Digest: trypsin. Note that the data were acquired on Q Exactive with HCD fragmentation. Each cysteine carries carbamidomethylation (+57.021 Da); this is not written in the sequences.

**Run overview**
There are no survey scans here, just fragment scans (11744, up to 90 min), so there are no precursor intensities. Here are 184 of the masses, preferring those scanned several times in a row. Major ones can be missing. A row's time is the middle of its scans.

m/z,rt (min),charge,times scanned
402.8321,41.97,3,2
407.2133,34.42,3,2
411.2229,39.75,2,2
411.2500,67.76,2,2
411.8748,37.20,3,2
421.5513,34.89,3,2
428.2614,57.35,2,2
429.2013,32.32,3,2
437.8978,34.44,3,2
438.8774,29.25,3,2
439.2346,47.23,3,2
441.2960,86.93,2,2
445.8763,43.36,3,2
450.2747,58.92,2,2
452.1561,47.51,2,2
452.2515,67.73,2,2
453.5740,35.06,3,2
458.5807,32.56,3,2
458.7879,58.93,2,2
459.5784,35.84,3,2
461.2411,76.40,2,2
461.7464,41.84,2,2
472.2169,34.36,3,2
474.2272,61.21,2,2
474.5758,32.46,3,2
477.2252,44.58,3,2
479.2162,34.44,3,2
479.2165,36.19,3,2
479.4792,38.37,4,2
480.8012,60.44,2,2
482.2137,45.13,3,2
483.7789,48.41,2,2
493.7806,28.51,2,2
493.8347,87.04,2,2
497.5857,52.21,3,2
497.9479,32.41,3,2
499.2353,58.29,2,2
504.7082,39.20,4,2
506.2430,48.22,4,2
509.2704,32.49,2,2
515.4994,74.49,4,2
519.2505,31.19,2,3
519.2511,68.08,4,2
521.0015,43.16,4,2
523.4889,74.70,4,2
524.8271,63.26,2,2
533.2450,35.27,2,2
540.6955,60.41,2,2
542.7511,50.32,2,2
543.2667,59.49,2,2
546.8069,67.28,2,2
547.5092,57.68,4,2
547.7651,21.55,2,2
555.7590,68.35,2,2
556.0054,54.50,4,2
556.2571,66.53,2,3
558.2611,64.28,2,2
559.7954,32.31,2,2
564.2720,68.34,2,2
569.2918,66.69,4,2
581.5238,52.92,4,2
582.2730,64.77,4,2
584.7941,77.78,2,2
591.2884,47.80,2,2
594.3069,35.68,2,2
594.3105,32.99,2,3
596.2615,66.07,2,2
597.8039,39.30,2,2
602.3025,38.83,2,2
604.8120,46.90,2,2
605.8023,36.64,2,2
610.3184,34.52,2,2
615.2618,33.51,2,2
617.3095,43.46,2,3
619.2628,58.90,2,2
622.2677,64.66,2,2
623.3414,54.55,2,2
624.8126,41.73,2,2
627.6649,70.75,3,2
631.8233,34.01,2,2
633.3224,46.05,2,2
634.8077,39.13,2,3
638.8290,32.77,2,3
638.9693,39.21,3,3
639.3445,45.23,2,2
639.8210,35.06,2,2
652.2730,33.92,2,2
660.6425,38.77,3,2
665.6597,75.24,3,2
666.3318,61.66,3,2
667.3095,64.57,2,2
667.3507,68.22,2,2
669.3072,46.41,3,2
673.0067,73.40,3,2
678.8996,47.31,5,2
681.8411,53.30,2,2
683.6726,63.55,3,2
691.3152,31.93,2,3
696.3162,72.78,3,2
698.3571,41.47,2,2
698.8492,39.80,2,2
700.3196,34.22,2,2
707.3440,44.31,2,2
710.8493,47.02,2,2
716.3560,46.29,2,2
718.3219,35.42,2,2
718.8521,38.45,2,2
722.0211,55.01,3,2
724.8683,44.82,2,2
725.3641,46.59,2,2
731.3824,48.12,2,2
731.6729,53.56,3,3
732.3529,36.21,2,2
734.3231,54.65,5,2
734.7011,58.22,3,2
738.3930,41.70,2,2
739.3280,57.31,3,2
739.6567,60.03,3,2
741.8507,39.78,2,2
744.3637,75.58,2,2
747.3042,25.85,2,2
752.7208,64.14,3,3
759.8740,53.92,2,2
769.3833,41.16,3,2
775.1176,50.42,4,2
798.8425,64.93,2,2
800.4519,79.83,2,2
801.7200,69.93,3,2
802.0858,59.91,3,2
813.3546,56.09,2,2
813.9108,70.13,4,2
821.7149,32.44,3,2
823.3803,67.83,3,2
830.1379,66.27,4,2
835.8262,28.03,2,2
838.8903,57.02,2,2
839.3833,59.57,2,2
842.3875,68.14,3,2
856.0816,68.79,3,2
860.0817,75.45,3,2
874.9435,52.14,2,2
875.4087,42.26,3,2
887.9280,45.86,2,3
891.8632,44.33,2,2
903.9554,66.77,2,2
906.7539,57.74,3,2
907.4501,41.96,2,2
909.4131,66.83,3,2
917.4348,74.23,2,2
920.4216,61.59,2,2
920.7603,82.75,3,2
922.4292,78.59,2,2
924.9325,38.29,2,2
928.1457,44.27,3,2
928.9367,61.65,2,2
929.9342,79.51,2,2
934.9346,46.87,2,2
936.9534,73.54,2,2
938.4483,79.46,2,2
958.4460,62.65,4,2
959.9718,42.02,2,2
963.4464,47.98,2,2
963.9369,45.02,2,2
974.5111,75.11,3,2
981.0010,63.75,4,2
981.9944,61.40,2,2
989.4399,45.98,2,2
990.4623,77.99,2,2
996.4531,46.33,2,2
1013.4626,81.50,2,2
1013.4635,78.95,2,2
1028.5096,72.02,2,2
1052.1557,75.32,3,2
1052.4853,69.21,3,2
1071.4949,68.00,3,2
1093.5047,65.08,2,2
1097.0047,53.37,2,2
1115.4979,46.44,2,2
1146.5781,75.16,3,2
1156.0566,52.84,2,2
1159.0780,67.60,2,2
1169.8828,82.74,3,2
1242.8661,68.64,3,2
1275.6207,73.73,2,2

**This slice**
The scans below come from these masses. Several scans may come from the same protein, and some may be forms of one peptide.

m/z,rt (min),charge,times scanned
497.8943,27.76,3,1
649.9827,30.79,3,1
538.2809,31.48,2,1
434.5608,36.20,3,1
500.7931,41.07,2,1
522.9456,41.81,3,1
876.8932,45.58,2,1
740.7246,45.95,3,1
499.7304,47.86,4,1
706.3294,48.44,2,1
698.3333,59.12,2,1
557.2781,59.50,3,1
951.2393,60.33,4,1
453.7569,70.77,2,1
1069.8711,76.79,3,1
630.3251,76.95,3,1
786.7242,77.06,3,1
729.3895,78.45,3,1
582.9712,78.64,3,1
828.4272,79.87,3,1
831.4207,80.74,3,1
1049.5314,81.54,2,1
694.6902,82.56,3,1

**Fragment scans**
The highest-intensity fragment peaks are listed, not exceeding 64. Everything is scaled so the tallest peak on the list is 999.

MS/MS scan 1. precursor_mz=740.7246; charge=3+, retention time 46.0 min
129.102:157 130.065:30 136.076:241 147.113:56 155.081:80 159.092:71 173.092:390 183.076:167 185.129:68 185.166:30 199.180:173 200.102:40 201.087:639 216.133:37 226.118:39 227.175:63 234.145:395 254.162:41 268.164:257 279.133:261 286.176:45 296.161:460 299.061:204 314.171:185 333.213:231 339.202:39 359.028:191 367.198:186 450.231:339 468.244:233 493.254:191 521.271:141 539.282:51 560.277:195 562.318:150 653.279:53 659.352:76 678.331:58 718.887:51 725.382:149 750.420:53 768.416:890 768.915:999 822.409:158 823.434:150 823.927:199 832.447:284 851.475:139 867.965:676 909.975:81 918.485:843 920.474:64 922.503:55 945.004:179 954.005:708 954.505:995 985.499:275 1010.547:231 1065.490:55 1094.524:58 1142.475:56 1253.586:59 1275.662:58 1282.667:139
Peptide candidates:
* EALATAQPRPVTPYYTQVSK - 99%
Peak identities:
129.102	y1-H2O
136.076	imm(Y)
147.113	y1
173.092	a2
183.076	b2-H2O
185.129	internal-AL
200.102	internal-AQ
201.087	b2
216.133	y2-H2O
226.118	internal-QP
234.145	y2
254.162	internal-PR
286.176	a3
296.161	b3-H2O
314.171	b3
333.213	y3
367.198	b4-H2O
468.244	b5-H2O
493.254	y8++
539.282	b6-H2O
562.318	y5
725.382	y6
768.416	y13++
768.915	y13++ iso1
823.434	y14-H2O++
823.927	y14-NH3++
832.447	y14++
867.965	y15++
909.975	y16-NH3++
918.485	y16++
945.004	y17-H2O++
954.005	y17++
954.505	y17++ iso1
985.499	y8
1010.547	y18++
1282.667	y11

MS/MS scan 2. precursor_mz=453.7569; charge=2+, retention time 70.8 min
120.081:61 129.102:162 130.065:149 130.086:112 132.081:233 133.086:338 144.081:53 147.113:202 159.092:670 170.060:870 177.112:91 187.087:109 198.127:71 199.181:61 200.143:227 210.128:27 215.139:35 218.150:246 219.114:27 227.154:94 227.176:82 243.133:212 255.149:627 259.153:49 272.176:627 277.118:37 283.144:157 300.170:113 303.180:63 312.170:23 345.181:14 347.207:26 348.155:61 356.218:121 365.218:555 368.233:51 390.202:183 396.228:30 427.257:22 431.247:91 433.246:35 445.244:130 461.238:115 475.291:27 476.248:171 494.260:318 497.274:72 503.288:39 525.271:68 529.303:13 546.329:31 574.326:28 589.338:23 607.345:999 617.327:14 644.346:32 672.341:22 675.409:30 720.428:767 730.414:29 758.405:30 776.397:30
Peptide candidates:
* WLLEFAK - 99%
Peak identities:
120.081	imm(F)
129.102	y1-H2O
130.086	y1-NH3
147.113	y1
159.092	imm(W)
199.181	internal-LL-CO
215.139	internal-LE-CO
218.150	y2
219.114	internal-FA
227.176	internal-LL
243.133	internal-LE
272.176	a2
277.118	internal-EF
300.170	b2
347.207	y3-H2O
348.155	internal-EFA
356.218	internal-LLE
365.218	y3
390.202	internal-LEF
445.244	prec-NH3++
461.238	internal-LEFA
476.248	y4-H2O
494.260	y4
503.288	internal-LLEF
589.338	y5-H2O
607.345	y5
720.428	y6

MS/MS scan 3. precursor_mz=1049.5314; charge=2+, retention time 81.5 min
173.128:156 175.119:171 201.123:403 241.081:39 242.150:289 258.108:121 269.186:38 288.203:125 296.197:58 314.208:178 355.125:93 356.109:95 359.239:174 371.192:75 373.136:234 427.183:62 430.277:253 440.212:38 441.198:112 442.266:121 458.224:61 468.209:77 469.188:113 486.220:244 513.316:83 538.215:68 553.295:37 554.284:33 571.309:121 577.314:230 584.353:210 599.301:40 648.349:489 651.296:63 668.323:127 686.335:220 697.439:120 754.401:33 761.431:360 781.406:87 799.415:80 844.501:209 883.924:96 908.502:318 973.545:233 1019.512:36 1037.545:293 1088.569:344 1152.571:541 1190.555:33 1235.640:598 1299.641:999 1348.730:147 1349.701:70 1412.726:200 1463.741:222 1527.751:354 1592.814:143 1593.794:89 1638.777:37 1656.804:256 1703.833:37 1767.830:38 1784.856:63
Peptide candidates:
* SLIQEDIFDEFLAM[+15.9949]AAIR - 99%
Peak identities:
173.128	a2
175.119	y1
201.123	b2
242.150	internal-IQ
258.108	internal-QE
288.203	y2
296.197	b3-H2O
314.208	b3
355.125	internal-QED-H2O
359.239	y3
371.192	internal-IQE
373.136	internal-QED
430.277	y4
442.266	b4
486.220	internal-IQED
513.316	y5-CH4SO
553.295	b5-H2O
554.284	b5-NH3
571.309	b5
577.314	y5
584.353	y6-CH4SO
648.349	y6
668.323	b6-H2O
686.335	b6
697.439	y7-CH4SO
761.431	y7
781.406	b7-H2O
799.415	b7
844.501	y8-CH4SO
883.924	y15-H2O++
908.502	y8
973.545	y9-CH4SO
1037.545	y9
1088.569	y10-CH4SO
1152.571	y10
1190.555	b10
1235.640	y11-CH4SO
1299.641	y11
1348.730	y12-CH4SO
1412.726	y12
1527.751	y13
1638.777	y14-H2O
1656.804	y14
1767.830	y15-NH3
1784.856	y15

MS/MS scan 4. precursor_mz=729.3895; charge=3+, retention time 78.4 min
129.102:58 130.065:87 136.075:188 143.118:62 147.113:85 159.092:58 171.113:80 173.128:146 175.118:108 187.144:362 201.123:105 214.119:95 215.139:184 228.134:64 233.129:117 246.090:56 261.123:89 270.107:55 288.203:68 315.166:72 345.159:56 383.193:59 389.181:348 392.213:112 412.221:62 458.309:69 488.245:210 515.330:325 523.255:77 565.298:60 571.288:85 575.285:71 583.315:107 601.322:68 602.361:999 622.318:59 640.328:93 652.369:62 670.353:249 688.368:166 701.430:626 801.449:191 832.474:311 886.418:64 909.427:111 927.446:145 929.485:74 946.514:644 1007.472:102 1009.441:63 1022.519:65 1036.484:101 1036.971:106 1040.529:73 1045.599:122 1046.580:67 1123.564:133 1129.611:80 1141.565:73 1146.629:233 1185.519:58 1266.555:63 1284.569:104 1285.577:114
Peptide candidates:
* TLSADLGPDGITVNMVSGGLLR - 99%
Peak identities:
143.118	internal-LG-CO
171.113	internal-LG
173.128	internal-LS-CO
175.118	y1
187.144	a2
201.123	internal-LS
214.119	internal-VN
215.139	b2
228.134	internal-GGL
246.090	internal-NM
270.107	internal-GPD
288.203	y2
315.166	internal-TVN
345.159	internal-VNM
383.193	internal-DLGP
458.309	y4
515.330	y5
565.298	y11-NH3++
583.315	b6-H2O
601.322	b6
602.361	y6
640.328	b7-H2O
701.430	y7
832.474	y8
909.427	b10-H2O
927.446	b10
929.485	y9-NH3
946.514	y9
1022.519	b11-H2O
1040.529	b11
1123.564	b12-H2O
1129.611	y11-NH3
1141.565	b12
1146.629	y11

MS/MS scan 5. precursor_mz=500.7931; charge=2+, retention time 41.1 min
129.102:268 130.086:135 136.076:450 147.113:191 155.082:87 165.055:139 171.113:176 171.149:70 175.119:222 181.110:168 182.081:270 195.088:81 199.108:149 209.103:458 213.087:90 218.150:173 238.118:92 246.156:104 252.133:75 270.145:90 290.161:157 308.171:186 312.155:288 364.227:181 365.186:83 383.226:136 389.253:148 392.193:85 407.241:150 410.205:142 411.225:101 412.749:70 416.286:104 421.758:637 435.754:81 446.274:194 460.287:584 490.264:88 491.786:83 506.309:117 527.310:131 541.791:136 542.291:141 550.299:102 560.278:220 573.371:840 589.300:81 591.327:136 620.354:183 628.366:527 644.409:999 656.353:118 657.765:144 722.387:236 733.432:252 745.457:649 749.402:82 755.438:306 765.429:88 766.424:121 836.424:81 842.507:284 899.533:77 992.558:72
Peptide candidates:
* TGPTALALTR - 99%
Peak identities:
175.119	y1
238.118	b3-H2O
252.133	internal-PTA-H2O
270.145	internal-PTA
364.227	y7-H2O++
383.226	internal-PTAL
389.253	y3
410.205	b5-H2O
412.749	y8-H2O++
421.758	y8++
460.287	y4
491.786	prec-H2O++
573.371	y5
644.409	y6
745.457	y7
842.507	y8
899.533	y9
Apparently also in the isolation window: HAVVVNLHPDVVAK (3+, m/z 499.96): y1 147.113, b2 209.103, y2 218.150, b3 308.171, b4 407.241, y4 416.286, b5 506.309, b6 620.354, y6 628.366, b7 733.432, y7 765.429, y9 992.558

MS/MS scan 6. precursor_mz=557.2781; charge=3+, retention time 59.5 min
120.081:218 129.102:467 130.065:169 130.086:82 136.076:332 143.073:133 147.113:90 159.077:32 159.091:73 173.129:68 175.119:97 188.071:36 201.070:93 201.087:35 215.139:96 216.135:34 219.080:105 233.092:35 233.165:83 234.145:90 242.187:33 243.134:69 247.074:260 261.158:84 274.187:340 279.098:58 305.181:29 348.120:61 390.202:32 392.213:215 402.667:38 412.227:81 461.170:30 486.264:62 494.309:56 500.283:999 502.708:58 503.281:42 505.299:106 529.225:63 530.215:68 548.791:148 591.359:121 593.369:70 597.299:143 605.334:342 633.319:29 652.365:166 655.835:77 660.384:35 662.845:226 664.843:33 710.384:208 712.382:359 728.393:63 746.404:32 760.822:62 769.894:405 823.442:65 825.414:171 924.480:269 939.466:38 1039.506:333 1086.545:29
Peptide candidates:
* MDVDIPRDLDPEVR - 99%
Peak identities:
175.119	y1
219.080	a2
247.074	b2
274.187	y2
461.170	b4
500.283	y4
548.791	y9++
597.299	y5-H2O
605.334	y10++
662.845	y11++
710.384	y6-H2O
712.382	y12++
728.393	y6
769.894	y13++
825.414	y7-H2O

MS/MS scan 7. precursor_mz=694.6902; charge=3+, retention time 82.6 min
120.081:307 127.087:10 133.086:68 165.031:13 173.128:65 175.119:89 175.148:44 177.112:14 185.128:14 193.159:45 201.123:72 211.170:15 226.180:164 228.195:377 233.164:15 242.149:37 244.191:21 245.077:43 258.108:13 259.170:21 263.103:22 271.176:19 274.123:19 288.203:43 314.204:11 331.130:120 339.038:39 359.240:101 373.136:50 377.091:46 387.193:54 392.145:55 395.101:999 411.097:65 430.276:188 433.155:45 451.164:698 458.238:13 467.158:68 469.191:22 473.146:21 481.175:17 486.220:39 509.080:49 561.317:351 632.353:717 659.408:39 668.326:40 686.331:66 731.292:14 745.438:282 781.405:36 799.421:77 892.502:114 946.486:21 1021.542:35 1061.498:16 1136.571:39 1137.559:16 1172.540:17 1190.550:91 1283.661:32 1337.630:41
Relative to scan 3, this peptide measures about 16.00 Da lighter. Shared peaks include that scan's b3, b6, b7, b10, y1, y2, y3 and y4. Shifted by that mass: that scan's y5 to 561.317, y6 to 632.353, y7 to 745.438, y8 to 892.502, y9 to 1021.542.
Peptide candidates:
* SLIQEDIFDEFLAMAAIR - 99%
Peak identities:
120.081	imm(F)
173.128	a2
175.119	y1
185.128	internal-LA
201.123	b2
242.149	internal-IQ
245.077	internal-ED
258.108	internal-QE
263.103	internal-FD
271.176	y2-NH3
274.123	internal-AMA
288.203	y2
314.204	b3
359.240	y3
373.136	internal-QED
392.145	internal-FDE
430.276	y4
486.220	internal-IQED
561.317	y5
632.353	y6
668.326	b6-H2O
686.331	b6
745.438	y7
781.405	b7-H2O
799.421	b7
892.502	y8
946.486	b8
1021.542	y9
1061.498	b9
1136.571	y10
1172.540	b10-H2O
1190.550	b10
1283.661	y11
1337.630	b11

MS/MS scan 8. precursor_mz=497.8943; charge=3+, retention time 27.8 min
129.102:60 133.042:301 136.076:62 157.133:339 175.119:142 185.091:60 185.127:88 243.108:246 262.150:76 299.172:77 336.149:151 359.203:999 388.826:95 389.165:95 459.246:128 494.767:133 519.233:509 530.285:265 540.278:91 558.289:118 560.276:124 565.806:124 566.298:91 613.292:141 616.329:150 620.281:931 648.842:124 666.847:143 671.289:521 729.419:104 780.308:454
Peptide candidates:
* ALNQGEVCTCPSR - 99%
Peak identities:
133.042	imm(C(cam))
157.133	a2
175.119	y1
185.091	internal-PS
185.127	b2
243.108	internal-NQ
262.150	y2
299.172	b3
359.203	y3
519.233	y4
613.292	b6
620.281	y5
780.308	y6

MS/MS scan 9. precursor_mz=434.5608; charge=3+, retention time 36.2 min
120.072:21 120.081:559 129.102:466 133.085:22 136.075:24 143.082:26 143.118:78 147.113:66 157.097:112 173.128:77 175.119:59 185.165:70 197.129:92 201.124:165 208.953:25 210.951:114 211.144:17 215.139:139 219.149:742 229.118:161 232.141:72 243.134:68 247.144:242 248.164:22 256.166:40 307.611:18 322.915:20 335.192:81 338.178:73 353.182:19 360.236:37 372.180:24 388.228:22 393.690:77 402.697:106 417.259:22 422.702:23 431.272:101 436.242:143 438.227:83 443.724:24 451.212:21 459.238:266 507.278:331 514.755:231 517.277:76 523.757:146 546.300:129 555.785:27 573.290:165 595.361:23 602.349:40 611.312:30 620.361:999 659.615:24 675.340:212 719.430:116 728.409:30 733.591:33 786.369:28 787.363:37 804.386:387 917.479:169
Peptide candidates:
* GVVEIEEDAKGR - 99%
Peak identities:
129.102	a2
157.097	b2
175.119	y1
232.141	y2
256.166	b3
338.178	y6++
360.236	y3
372.180	internal-EIE
393.690	y7-H2O++
402.697	y7++
431.272	y4
459.238	y8++
514.755	y9-H2O++
523.757	y9++
546.300	y5
573.290	y10++
675.340	y6
786.369	y7-H2O
787.363	y7-NH3
804.386	y7
Apparently also in the isolation window: FVIATSTK (2+, m/z 433.75): y1 147.113, b2 247.144, y3 335.192, y4 436.242, y5 507.278, y6 620.361, y7 719.430

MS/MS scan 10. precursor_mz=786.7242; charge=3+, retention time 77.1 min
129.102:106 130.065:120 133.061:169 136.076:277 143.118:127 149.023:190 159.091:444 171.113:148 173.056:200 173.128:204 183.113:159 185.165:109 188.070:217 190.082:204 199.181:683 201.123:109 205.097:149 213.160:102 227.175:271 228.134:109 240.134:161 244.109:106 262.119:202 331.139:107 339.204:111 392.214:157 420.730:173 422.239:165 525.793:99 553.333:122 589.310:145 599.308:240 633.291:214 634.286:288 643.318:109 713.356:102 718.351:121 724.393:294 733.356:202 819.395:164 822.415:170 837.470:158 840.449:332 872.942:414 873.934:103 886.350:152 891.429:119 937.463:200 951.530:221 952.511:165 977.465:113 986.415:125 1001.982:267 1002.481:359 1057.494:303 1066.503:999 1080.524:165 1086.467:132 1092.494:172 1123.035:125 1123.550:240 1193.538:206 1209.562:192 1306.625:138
Peptide candidates:
* IIEEETAFLDELDSPMPRPR - 90%
Peak identities:
199.181	a2
227.175	b2
420.730	y7++
599.308	y10++
713.356	y12++
822.415	y14++
840.449	y7
872.942	y15++
937.463	y16++
1001.982	y17++
1002.481	y17++ iso1
1057.494	y18-H2O++
1066.503	y18++
1123.035	y19++

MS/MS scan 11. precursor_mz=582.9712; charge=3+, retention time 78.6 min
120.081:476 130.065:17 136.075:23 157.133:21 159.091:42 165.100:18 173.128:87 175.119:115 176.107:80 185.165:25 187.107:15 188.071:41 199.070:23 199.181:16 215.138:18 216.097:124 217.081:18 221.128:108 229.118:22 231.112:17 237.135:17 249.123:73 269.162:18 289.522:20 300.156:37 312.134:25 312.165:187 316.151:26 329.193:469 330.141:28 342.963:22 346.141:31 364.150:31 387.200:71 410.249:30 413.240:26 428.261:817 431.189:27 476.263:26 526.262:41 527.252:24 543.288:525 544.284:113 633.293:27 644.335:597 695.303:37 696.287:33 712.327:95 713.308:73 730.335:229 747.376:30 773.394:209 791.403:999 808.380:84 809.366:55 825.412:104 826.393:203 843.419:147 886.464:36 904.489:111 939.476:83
Peptide candidates:
* TNNTLADLIFTDVPGR - 99%
Peak identities:
120.081	imm(F)
165.100	y3++
175.119	y1
199.070	b2-NH3
215.138	internal-TL
216.097	b2
217.081	internal-TD
221.128	internal-FT-CO
229.118	internal-DL
231.112	internal-FT-H2O
249.123	internal-FT
300.156	internal-LAD
312.165	y3-NH3
316.151	internal-TDV
329.193	y3
330.141	b3
346.141	internal-FTD-H2O
364.150	internal-FTD
387.200	y7-H2O++
410.249	y4-H2O
413.240	internal-LADL
428.261	y4
431.189	b4
526.262	b5-H2O
543.288	y5
644.335	y6
712.327	b7-H2O
713.308	b7-NH3
730.335	b7
773.394	y7-H2O
791.403	y7
825.412	b8-H2O
826.393	b8-NH3
843.419	b8
904.489	y8
939.476	b9-NH3

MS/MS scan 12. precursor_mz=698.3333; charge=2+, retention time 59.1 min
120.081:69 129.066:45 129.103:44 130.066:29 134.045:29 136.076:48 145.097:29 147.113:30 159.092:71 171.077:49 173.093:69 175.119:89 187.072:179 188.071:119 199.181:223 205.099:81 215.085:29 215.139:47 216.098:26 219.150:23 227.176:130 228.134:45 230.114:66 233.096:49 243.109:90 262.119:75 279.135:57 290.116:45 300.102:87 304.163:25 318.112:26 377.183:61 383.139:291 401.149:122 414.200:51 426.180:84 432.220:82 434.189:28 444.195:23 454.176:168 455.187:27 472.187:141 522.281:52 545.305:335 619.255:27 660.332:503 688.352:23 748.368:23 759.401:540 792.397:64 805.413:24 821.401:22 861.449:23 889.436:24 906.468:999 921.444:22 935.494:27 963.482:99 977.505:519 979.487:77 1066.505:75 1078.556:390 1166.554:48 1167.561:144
Peptide candidates:
* EGMTAFVDLQER - 99%
Peak identities:
120.081	imm(F)
145.097	internal-TA-CO
173.093	internal-TA
175.119	y1
187.072	b2
205.099	internal-MT-CO
215.085	internal-MT-H2O
233.096	internal-MT
290.116	a3
300.102	b3-H2O
304.163	y2
318.112	b3
401.149	b4-H2O
432.220	y3
472.187	b5-H2O
545.305	y4
619.255	b6-H2O
660.332	y5
759.401	y6
889.436	y7-NH3
906.468	y7
977.505	y8
1078.556	y9

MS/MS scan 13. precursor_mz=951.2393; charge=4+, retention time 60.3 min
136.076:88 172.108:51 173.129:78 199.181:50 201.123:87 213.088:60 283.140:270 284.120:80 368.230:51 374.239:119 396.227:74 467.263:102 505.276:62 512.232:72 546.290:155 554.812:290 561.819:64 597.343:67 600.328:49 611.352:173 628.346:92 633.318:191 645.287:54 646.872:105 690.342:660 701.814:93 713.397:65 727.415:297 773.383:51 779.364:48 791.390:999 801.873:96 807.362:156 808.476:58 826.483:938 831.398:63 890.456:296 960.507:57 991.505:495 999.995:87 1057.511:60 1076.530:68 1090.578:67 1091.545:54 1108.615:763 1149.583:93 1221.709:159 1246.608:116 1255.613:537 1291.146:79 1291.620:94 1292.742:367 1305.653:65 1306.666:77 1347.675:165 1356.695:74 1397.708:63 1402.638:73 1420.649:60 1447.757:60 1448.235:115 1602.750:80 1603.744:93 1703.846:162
Peptide candidates:
* ILTYHVVPGQIAPDAIDGTHPTAEGGTVTVTGSGDNIK - 99%
Peak identities:
136.076	imm(Y)
173.129	internal-TV-CO
199.181	a2
201.123	internal-TV
213.088	internal-PD
283.140	internal-PGQ
374.239	y3
396.227	internal-PGQI
467.263	internal-PGQIA
546.290	y5
554.812	b10++
611.352	b11++
628.346	b5
633.318	y6
646.872	b12++
690.342	y7
727.415	b6
773.383	y8-H2O
791.390	y8
808.476	b7-H2O
826.483	b7
890.456	y9
991.505	y10
999.995	y21++
1057.511	y22++
1090.578	y11
1108.615	b10
1149.583	y24++
1221.709	b11
1246.608	y26-H2O++
1255.613	y26++
1291.146	y27++
1292.742	b12
1305.653	y14
1306.666	y14 iso1
1347.675	y28++
1356.695	b27++
1397.708	b28-NH3++
1447.757	b29-H2O++
1448.235	b29-NH3++
1703.846	y18

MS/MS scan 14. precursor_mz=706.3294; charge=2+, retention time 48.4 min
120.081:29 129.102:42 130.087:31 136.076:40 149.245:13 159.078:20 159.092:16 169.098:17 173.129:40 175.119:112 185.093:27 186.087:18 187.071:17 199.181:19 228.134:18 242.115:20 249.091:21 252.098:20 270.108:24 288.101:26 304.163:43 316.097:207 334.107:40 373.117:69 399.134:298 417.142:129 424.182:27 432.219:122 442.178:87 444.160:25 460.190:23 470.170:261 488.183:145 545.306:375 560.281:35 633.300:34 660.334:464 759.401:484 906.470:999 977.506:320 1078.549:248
Relative to scan 12, the neutral mass is about 15.99 Da heavier. Recurring here: that scan's y2, y3, y4, y5, y6, y7, y8 and y9. Shifted by that mass: scan 12's b3 to 334.107.
Peptide candidates:
* EGM[+15.9949]TAFVDLQER - 99%
Peak identities:
120.081	imm(F)
159.078	a2
175.119	y1
187.071	b2
249.091	internal-M[+15.9949]T
270.108	b3-CH4SO
304.163	y2
316.097	b3-H2O
334.107	b3
417.142	b4-H2O
432.219	y3
488.183	b5-H2O
545.306	y4
633.300	y11-NH3++
660.334	y5
759.401	y6
906.470	y7
977.506	y8
1078.549	y9

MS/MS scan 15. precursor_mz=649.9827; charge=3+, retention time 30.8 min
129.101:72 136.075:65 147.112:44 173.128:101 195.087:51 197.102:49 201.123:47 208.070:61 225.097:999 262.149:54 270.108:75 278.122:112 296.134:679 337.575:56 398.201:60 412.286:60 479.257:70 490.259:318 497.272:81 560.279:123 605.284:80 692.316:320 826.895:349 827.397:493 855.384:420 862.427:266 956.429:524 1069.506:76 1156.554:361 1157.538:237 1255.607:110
Peptide candidates:
* SHAPGDKVSITYSDGGQTK - 99%
Peak identities:
129.101	y1-H2O
136.075	imm(Y)
147.112	y1
173.128	internal-SI-CO
197.102	a2
201.123	internal-SI
225.097	b2
270.108	internal-PGD
278.122	b3-H2O
296.134	b3
398.201	internal-PGDK
490.259	y5
497.272	internal-PGDKV
605.284	y6
692.316	y7
826.895	y16++
827.397	y16++ iso1
855.384	y8
862.427	y17++
956.429	y9
1069.506	y10
1156.554	y11
1255.607	y12

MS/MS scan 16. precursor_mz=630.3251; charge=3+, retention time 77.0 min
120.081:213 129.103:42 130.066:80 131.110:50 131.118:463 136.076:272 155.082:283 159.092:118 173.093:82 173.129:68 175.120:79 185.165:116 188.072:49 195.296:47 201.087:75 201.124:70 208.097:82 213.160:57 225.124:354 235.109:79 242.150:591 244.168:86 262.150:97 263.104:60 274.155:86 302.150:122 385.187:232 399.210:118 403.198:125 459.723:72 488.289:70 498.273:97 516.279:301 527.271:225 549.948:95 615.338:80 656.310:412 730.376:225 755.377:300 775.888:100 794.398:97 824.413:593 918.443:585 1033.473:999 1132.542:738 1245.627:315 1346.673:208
Peptide candidates:
* LQPGFTLVDYVEQHSR - 99%
Peak identities:
120.081	imm(F)
136.076	imm(Y)
155.082	internal-PG
175.120	y1
185.165	internal-LV-CO
213.160	internal-LV
225.124	b2-NH3
242.150	b2
262.150	y2
302.150	internal-PGF
399.210	y3
403.198	internal-PGFT
459.723	y7++
516.279	internal-PGFTL
527.271	y4
549.948	y14+++
656.310	y5
755.377	y6
775.888	y13++
824.413	y14++
918.443	y7
1033.473	y8
1132.542	y9
1245.627	y10
1346.673	y11

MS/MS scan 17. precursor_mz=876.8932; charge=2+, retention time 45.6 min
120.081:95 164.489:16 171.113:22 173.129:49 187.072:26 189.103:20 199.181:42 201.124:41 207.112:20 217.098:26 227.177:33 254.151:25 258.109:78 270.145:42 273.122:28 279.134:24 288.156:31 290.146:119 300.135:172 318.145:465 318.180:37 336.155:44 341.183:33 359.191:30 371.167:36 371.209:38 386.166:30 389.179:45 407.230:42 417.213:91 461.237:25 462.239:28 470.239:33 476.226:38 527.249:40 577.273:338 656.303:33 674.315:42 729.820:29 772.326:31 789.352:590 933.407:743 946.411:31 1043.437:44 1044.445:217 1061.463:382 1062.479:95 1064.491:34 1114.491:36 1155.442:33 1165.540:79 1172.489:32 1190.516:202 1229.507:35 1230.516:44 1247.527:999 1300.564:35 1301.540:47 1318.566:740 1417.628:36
Peptide candidates:
* FSTVAGEQGSPDTWRD - 99%
Peak identities:
120.081	imm(F)
171.113	internal-VA
173.129	internal-TV-CO
187.072	internal-GE
201.124	internal-TV
207.112	a2
217.098	b2-H2O
258.109	internal-EQ
270.145	internal-STV-H2O
273.122	y2-NH3
288.156	internal-STV
290.146	y2
318.145	b3-H2O
336.155	b3
359.191	internal-STVA
386.166	internal-AGEQ
417.213	b4-H2O
476.226	y3
577.273	y4
674.315	b7-H2O
772.326	y6-NH3
789.352	y6
933.407	y8
1061.463	y9
1172.489	y10-H2O
1190.516	y10
1247.527	y11
1300.564	y12-H2O
1301.540	y12-NH3
1318.566	y12
1417.628	y13

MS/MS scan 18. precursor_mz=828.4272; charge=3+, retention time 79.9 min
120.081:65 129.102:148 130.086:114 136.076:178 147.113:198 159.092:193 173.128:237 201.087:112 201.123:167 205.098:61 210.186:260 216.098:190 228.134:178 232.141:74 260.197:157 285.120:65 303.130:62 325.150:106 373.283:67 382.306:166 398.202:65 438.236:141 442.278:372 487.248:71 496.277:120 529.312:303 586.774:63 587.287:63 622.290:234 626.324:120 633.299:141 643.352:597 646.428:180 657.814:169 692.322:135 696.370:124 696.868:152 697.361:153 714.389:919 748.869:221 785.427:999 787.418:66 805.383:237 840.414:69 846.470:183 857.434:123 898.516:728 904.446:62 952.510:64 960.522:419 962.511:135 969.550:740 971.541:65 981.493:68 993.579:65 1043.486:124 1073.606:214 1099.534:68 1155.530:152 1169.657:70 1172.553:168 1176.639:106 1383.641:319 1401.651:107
Peptide candidates:
* TNSLAEQLDAEAASIALAANSPIGR - 50%
* TNSLAEQLDAEAASIAIAANSPIGR - 50%
I/L variants: identical fragment masses.
Peak identities (top candidate):
173.128	internal-SL-CO
201.087	internal-AE
201.123	internal-SL
216.098	b2
232.141	y2
285.120	b3-H2O
303.130	b3
398.202	b4-H2O
442.278	y4
487.248	b5
529.312	y5
626.324	y6-NH3
643.352	y6
696.370	y7-H2O
697.361	y7-NH3
714.389	y7
785.427	y8
840.414	b8-NH3
857.434	b8
898.516	y9
952.510	y10-NH3
969.550	y10
1155.530	b11-NH3
1169.657	y12
1172.553	b11
1383.641	b14-H2O
1401.651	b14

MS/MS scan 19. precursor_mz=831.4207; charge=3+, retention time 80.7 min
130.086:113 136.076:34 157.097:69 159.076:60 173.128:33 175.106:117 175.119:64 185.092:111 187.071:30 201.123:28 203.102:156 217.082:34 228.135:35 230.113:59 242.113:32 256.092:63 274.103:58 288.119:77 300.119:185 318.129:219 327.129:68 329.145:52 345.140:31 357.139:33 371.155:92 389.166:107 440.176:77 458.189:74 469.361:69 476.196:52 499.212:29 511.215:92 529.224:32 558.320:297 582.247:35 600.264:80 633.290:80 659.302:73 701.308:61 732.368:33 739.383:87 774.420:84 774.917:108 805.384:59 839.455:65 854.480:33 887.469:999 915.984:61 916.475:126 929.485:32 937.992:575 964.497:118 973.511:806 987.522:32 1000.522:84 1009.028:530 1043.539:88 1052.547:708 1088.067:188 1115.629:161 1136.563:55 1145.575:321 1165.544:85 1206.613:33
Peptide candidates:
* TTDASAATPEAVFDMIAASTPLRR - 90%
Peak identities:
159.076	internal-AS
175.106	a2
175.119	y1
185.092	b2-H2O
187.071	internal-DA
203.102	b2
217.082	internal-TD
230.113	internal-ASA
256.092	internal-DAS-H2O
274.103	internal-DAS
288.119	internal-TDA
300.119	b3-H2O
318.129	b3
345.140	internal-DASA
371.155	b4-H2O
389.166	b4
458.189	b5-H2O
476.196	b5
529.224	b6-H2O
558.320	y10++
600.264	b7-H2O
659.302	internal-PEAVFD
701.308	b8-H2O
774.420	y14++
774.917	y14++ iso1
854.480	y8-NH3
887.469	y16++
929.485	y17-NH3++
937.992	y17++
964.497	y18-H2O++
973.511	y18++
1000.522	y19-NH3++
1009.028	y19++
1043.539	y20-H2O++
1052.547	y20++
1088.067	y21++
1115.629	y10
1136.563	y22-H2O++
1145.575	y22++

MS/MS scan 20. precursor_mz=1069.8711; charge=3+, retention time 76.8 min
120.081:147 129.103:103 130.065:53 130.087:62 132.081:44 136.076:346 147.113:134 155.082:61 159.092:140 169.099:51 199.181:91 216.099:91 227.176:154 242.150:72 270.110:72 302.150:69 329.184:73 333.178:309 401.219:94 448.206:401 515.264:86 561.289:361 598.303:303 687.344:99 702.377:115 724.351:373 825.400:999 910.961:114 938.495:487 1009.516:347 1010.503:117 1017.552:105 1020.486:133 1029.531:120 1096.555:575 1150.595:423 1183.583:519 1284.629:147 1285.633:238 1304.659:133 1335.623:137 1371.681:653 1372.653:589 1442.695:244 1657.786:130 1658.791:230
Peptide candidates:
* LLATTGYTTLDPGFVNTASTSSAITYIDGEK - 99%
Peak identities:
120.081	imm(F)
129.103	y1-H2O
130.087	y1-NH3
136.076	imm(Y)
147.113	y1
155.082	internal-PG
199.181	a2
216.099	internal-NT
227.176	b2
270.110	internal-DPG
302.150	internal-PGF
333.178	y3
401.219	internal-PGFV
448.206	y4
515.264	internal-PGFVN
561.289	y5
702.377	b7-H2O
724.351	y6
825.400	y7
938.495	y8
1009.516	y9
1017.552	b10-H2O
1020.486	y20-H2O++
1096.555	y10
1150.595	b11
1183.583	y11
1284.629	y12
1304.659	b13
1371.681	y13
1442.695	y14
1657.786	y16
1658.791	y16 iso1

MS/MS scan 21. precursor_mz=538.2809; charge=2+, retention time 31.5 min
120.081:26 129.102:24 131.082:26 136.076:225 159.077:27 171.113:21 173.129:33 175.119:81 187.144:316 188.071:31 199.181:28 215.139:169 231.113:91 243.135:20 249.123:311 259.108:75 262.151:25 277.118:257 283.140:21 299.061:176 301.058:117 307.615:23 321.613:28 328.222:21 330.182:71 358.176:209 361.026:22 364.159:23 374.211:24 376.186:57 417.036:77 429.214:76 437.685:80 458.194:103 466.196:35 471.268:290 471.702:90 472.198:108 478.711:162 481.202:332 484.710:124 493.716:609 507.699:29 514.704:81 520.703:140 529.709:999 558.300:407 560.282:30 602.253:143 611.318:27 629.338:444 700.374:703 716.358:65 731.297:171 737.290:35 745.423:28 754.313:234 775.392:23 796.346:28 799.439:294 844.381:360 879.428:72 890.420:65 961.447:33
Peptide candidates:
* EFVAASPAGAR - 99%
Peak identities:
120.081	imm(F)
175.119	y1
249.123	a2
259.108	b2-H2O
277.118	b2
358.176	b3-H2O
374.211	y4
376.186	b3
429.214	b4-H2O
471.268	y5
558.300	y6
629.338	y7
700.374	y8
799.439	y9

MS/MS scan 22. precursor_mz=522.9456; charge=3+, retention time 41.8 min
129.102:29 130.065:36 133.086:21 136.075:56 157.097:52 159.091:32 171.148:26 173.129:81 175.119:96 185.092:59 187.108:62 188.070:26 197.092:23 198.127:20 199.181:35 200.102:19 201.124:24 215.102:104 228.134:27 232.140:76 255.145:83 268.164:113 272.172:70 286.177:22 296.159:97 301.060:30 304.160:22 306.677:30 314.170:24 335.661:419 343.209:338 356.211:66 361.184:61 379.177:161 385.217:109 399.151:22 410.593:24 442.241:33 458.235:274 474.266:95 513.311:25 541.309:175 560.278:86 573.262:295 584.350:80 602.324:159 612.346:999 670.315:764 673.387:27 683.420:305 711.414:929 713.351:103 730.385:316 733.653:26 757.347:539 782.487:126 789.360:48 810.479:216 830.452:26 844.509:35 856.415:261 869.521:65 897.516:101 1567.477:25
Peptide candidates:
* RLDGVAVVSPDDAPR - 99%
Peak identities:
129.102	internal-GV-CO
157.097	internal-GV
175.119	y1
185.092	internal-SP
187.108	internal-VS
228.134	internal-GVA
255.145	y2-NH3
268.164	internal-VVS-H2O
272.172	y2
286.177	internal-VVS
306.677	b6++
335.661	y6++
343.209	y3
356.211	b7++
379.177	y7++
385.217	b3
399.151	internal-PDDA
442.241	b4
458.235	y4
513.311	a5
541.309	b5
573.262	y5
584.350	a6
612.346	b6
670.315	y6
683.420	a7
711.414	b7
757.347	y7
782.487	a8
810.479	b8
856.415	y8
869.521	a9
897.516	b9

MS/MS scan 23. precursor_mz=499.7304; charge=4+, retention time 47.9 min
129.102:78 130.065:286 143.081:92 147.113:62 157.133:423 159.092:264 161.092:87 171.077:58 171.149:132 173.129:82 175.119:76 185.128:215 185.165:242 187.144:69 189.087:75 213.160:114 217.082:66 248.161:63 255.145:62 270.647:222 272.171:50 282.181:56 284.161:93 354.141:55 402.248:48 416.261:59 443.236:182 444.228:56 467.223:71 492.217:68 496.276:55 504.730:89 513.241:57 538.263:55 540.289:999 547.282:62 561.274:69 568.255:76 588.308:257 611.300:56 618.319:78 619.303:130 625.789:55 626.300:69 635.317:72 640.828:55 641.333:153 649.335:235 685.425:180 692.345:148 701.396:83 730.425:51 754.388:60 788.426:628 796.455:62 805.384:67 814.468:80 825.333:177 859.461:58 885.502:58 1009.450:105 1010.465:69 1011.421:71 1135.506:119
Peptide candidates:
* AISEHIQDDWCTPGNPR - 99%
Peak identities:
157.133	a2
159.092	imm(W)
175.119	y1
185.128	b2
255.145	y2-NH3
270.647	y5++
272.171	y2
354.141	internal-SEH
443.236	y4
467.223	internal-ISEH
538.263	b5
540.289	y5
641.333	y6
1009.450	b9

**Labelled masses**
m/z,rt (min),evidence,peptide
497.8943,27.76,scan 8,ALNQGEVCTCPSR
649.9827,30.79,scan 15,SHAPGDKVSITYSDGGQTK
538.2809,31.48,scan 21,EFVAASPAGAR
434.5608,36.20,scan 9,GVVEIEEDAKGR
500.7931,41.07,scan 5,TGPTALALTR
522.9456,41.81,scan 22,RLDGVAVVSPDDAPR
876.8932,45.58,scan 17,FSTVAGEQGSPDTWRD
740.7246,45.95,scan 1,EALATAQPRPVTPYYTQVSK
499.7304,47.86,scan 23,AISEHIQDDWCTPGNPR
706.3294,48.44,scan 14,EGM[+15.9949]TAFVDLQER
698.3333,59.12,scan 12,EGMTAFVDLQER
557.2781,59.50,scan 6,MDVDIPRDLDPEVR
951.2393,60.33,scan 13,ILTYHVVPGQIAPDAIDGTHPTAEGGTVTVTGSGDNIK
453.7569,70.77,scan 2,WLLEFAK
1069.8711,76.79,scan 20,LLATTGYTTLDPGFVNTASTSSAITYIDGEK
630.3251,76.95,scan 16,LQPGFTLVDYVEQHSR
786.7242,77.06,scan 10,IIEEETAFLDELDSPMPRPR
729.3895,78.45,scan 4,TLSADLGPDGITVNMVSGGLLR
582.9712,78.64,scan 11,TNNTLADLIFTDVPGR
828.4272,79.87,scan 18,TNSLAEQLDAEAASIALAANSPIGR (I or L uncertain)
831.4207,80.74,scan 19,TTDASAATPEAVFDMIAASTPLRR
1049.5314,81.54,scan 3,SLIQEDIFDEFLAM[+15.9949]AAIR
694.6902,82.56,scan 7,SLIQEDIFDEFLAMAAIR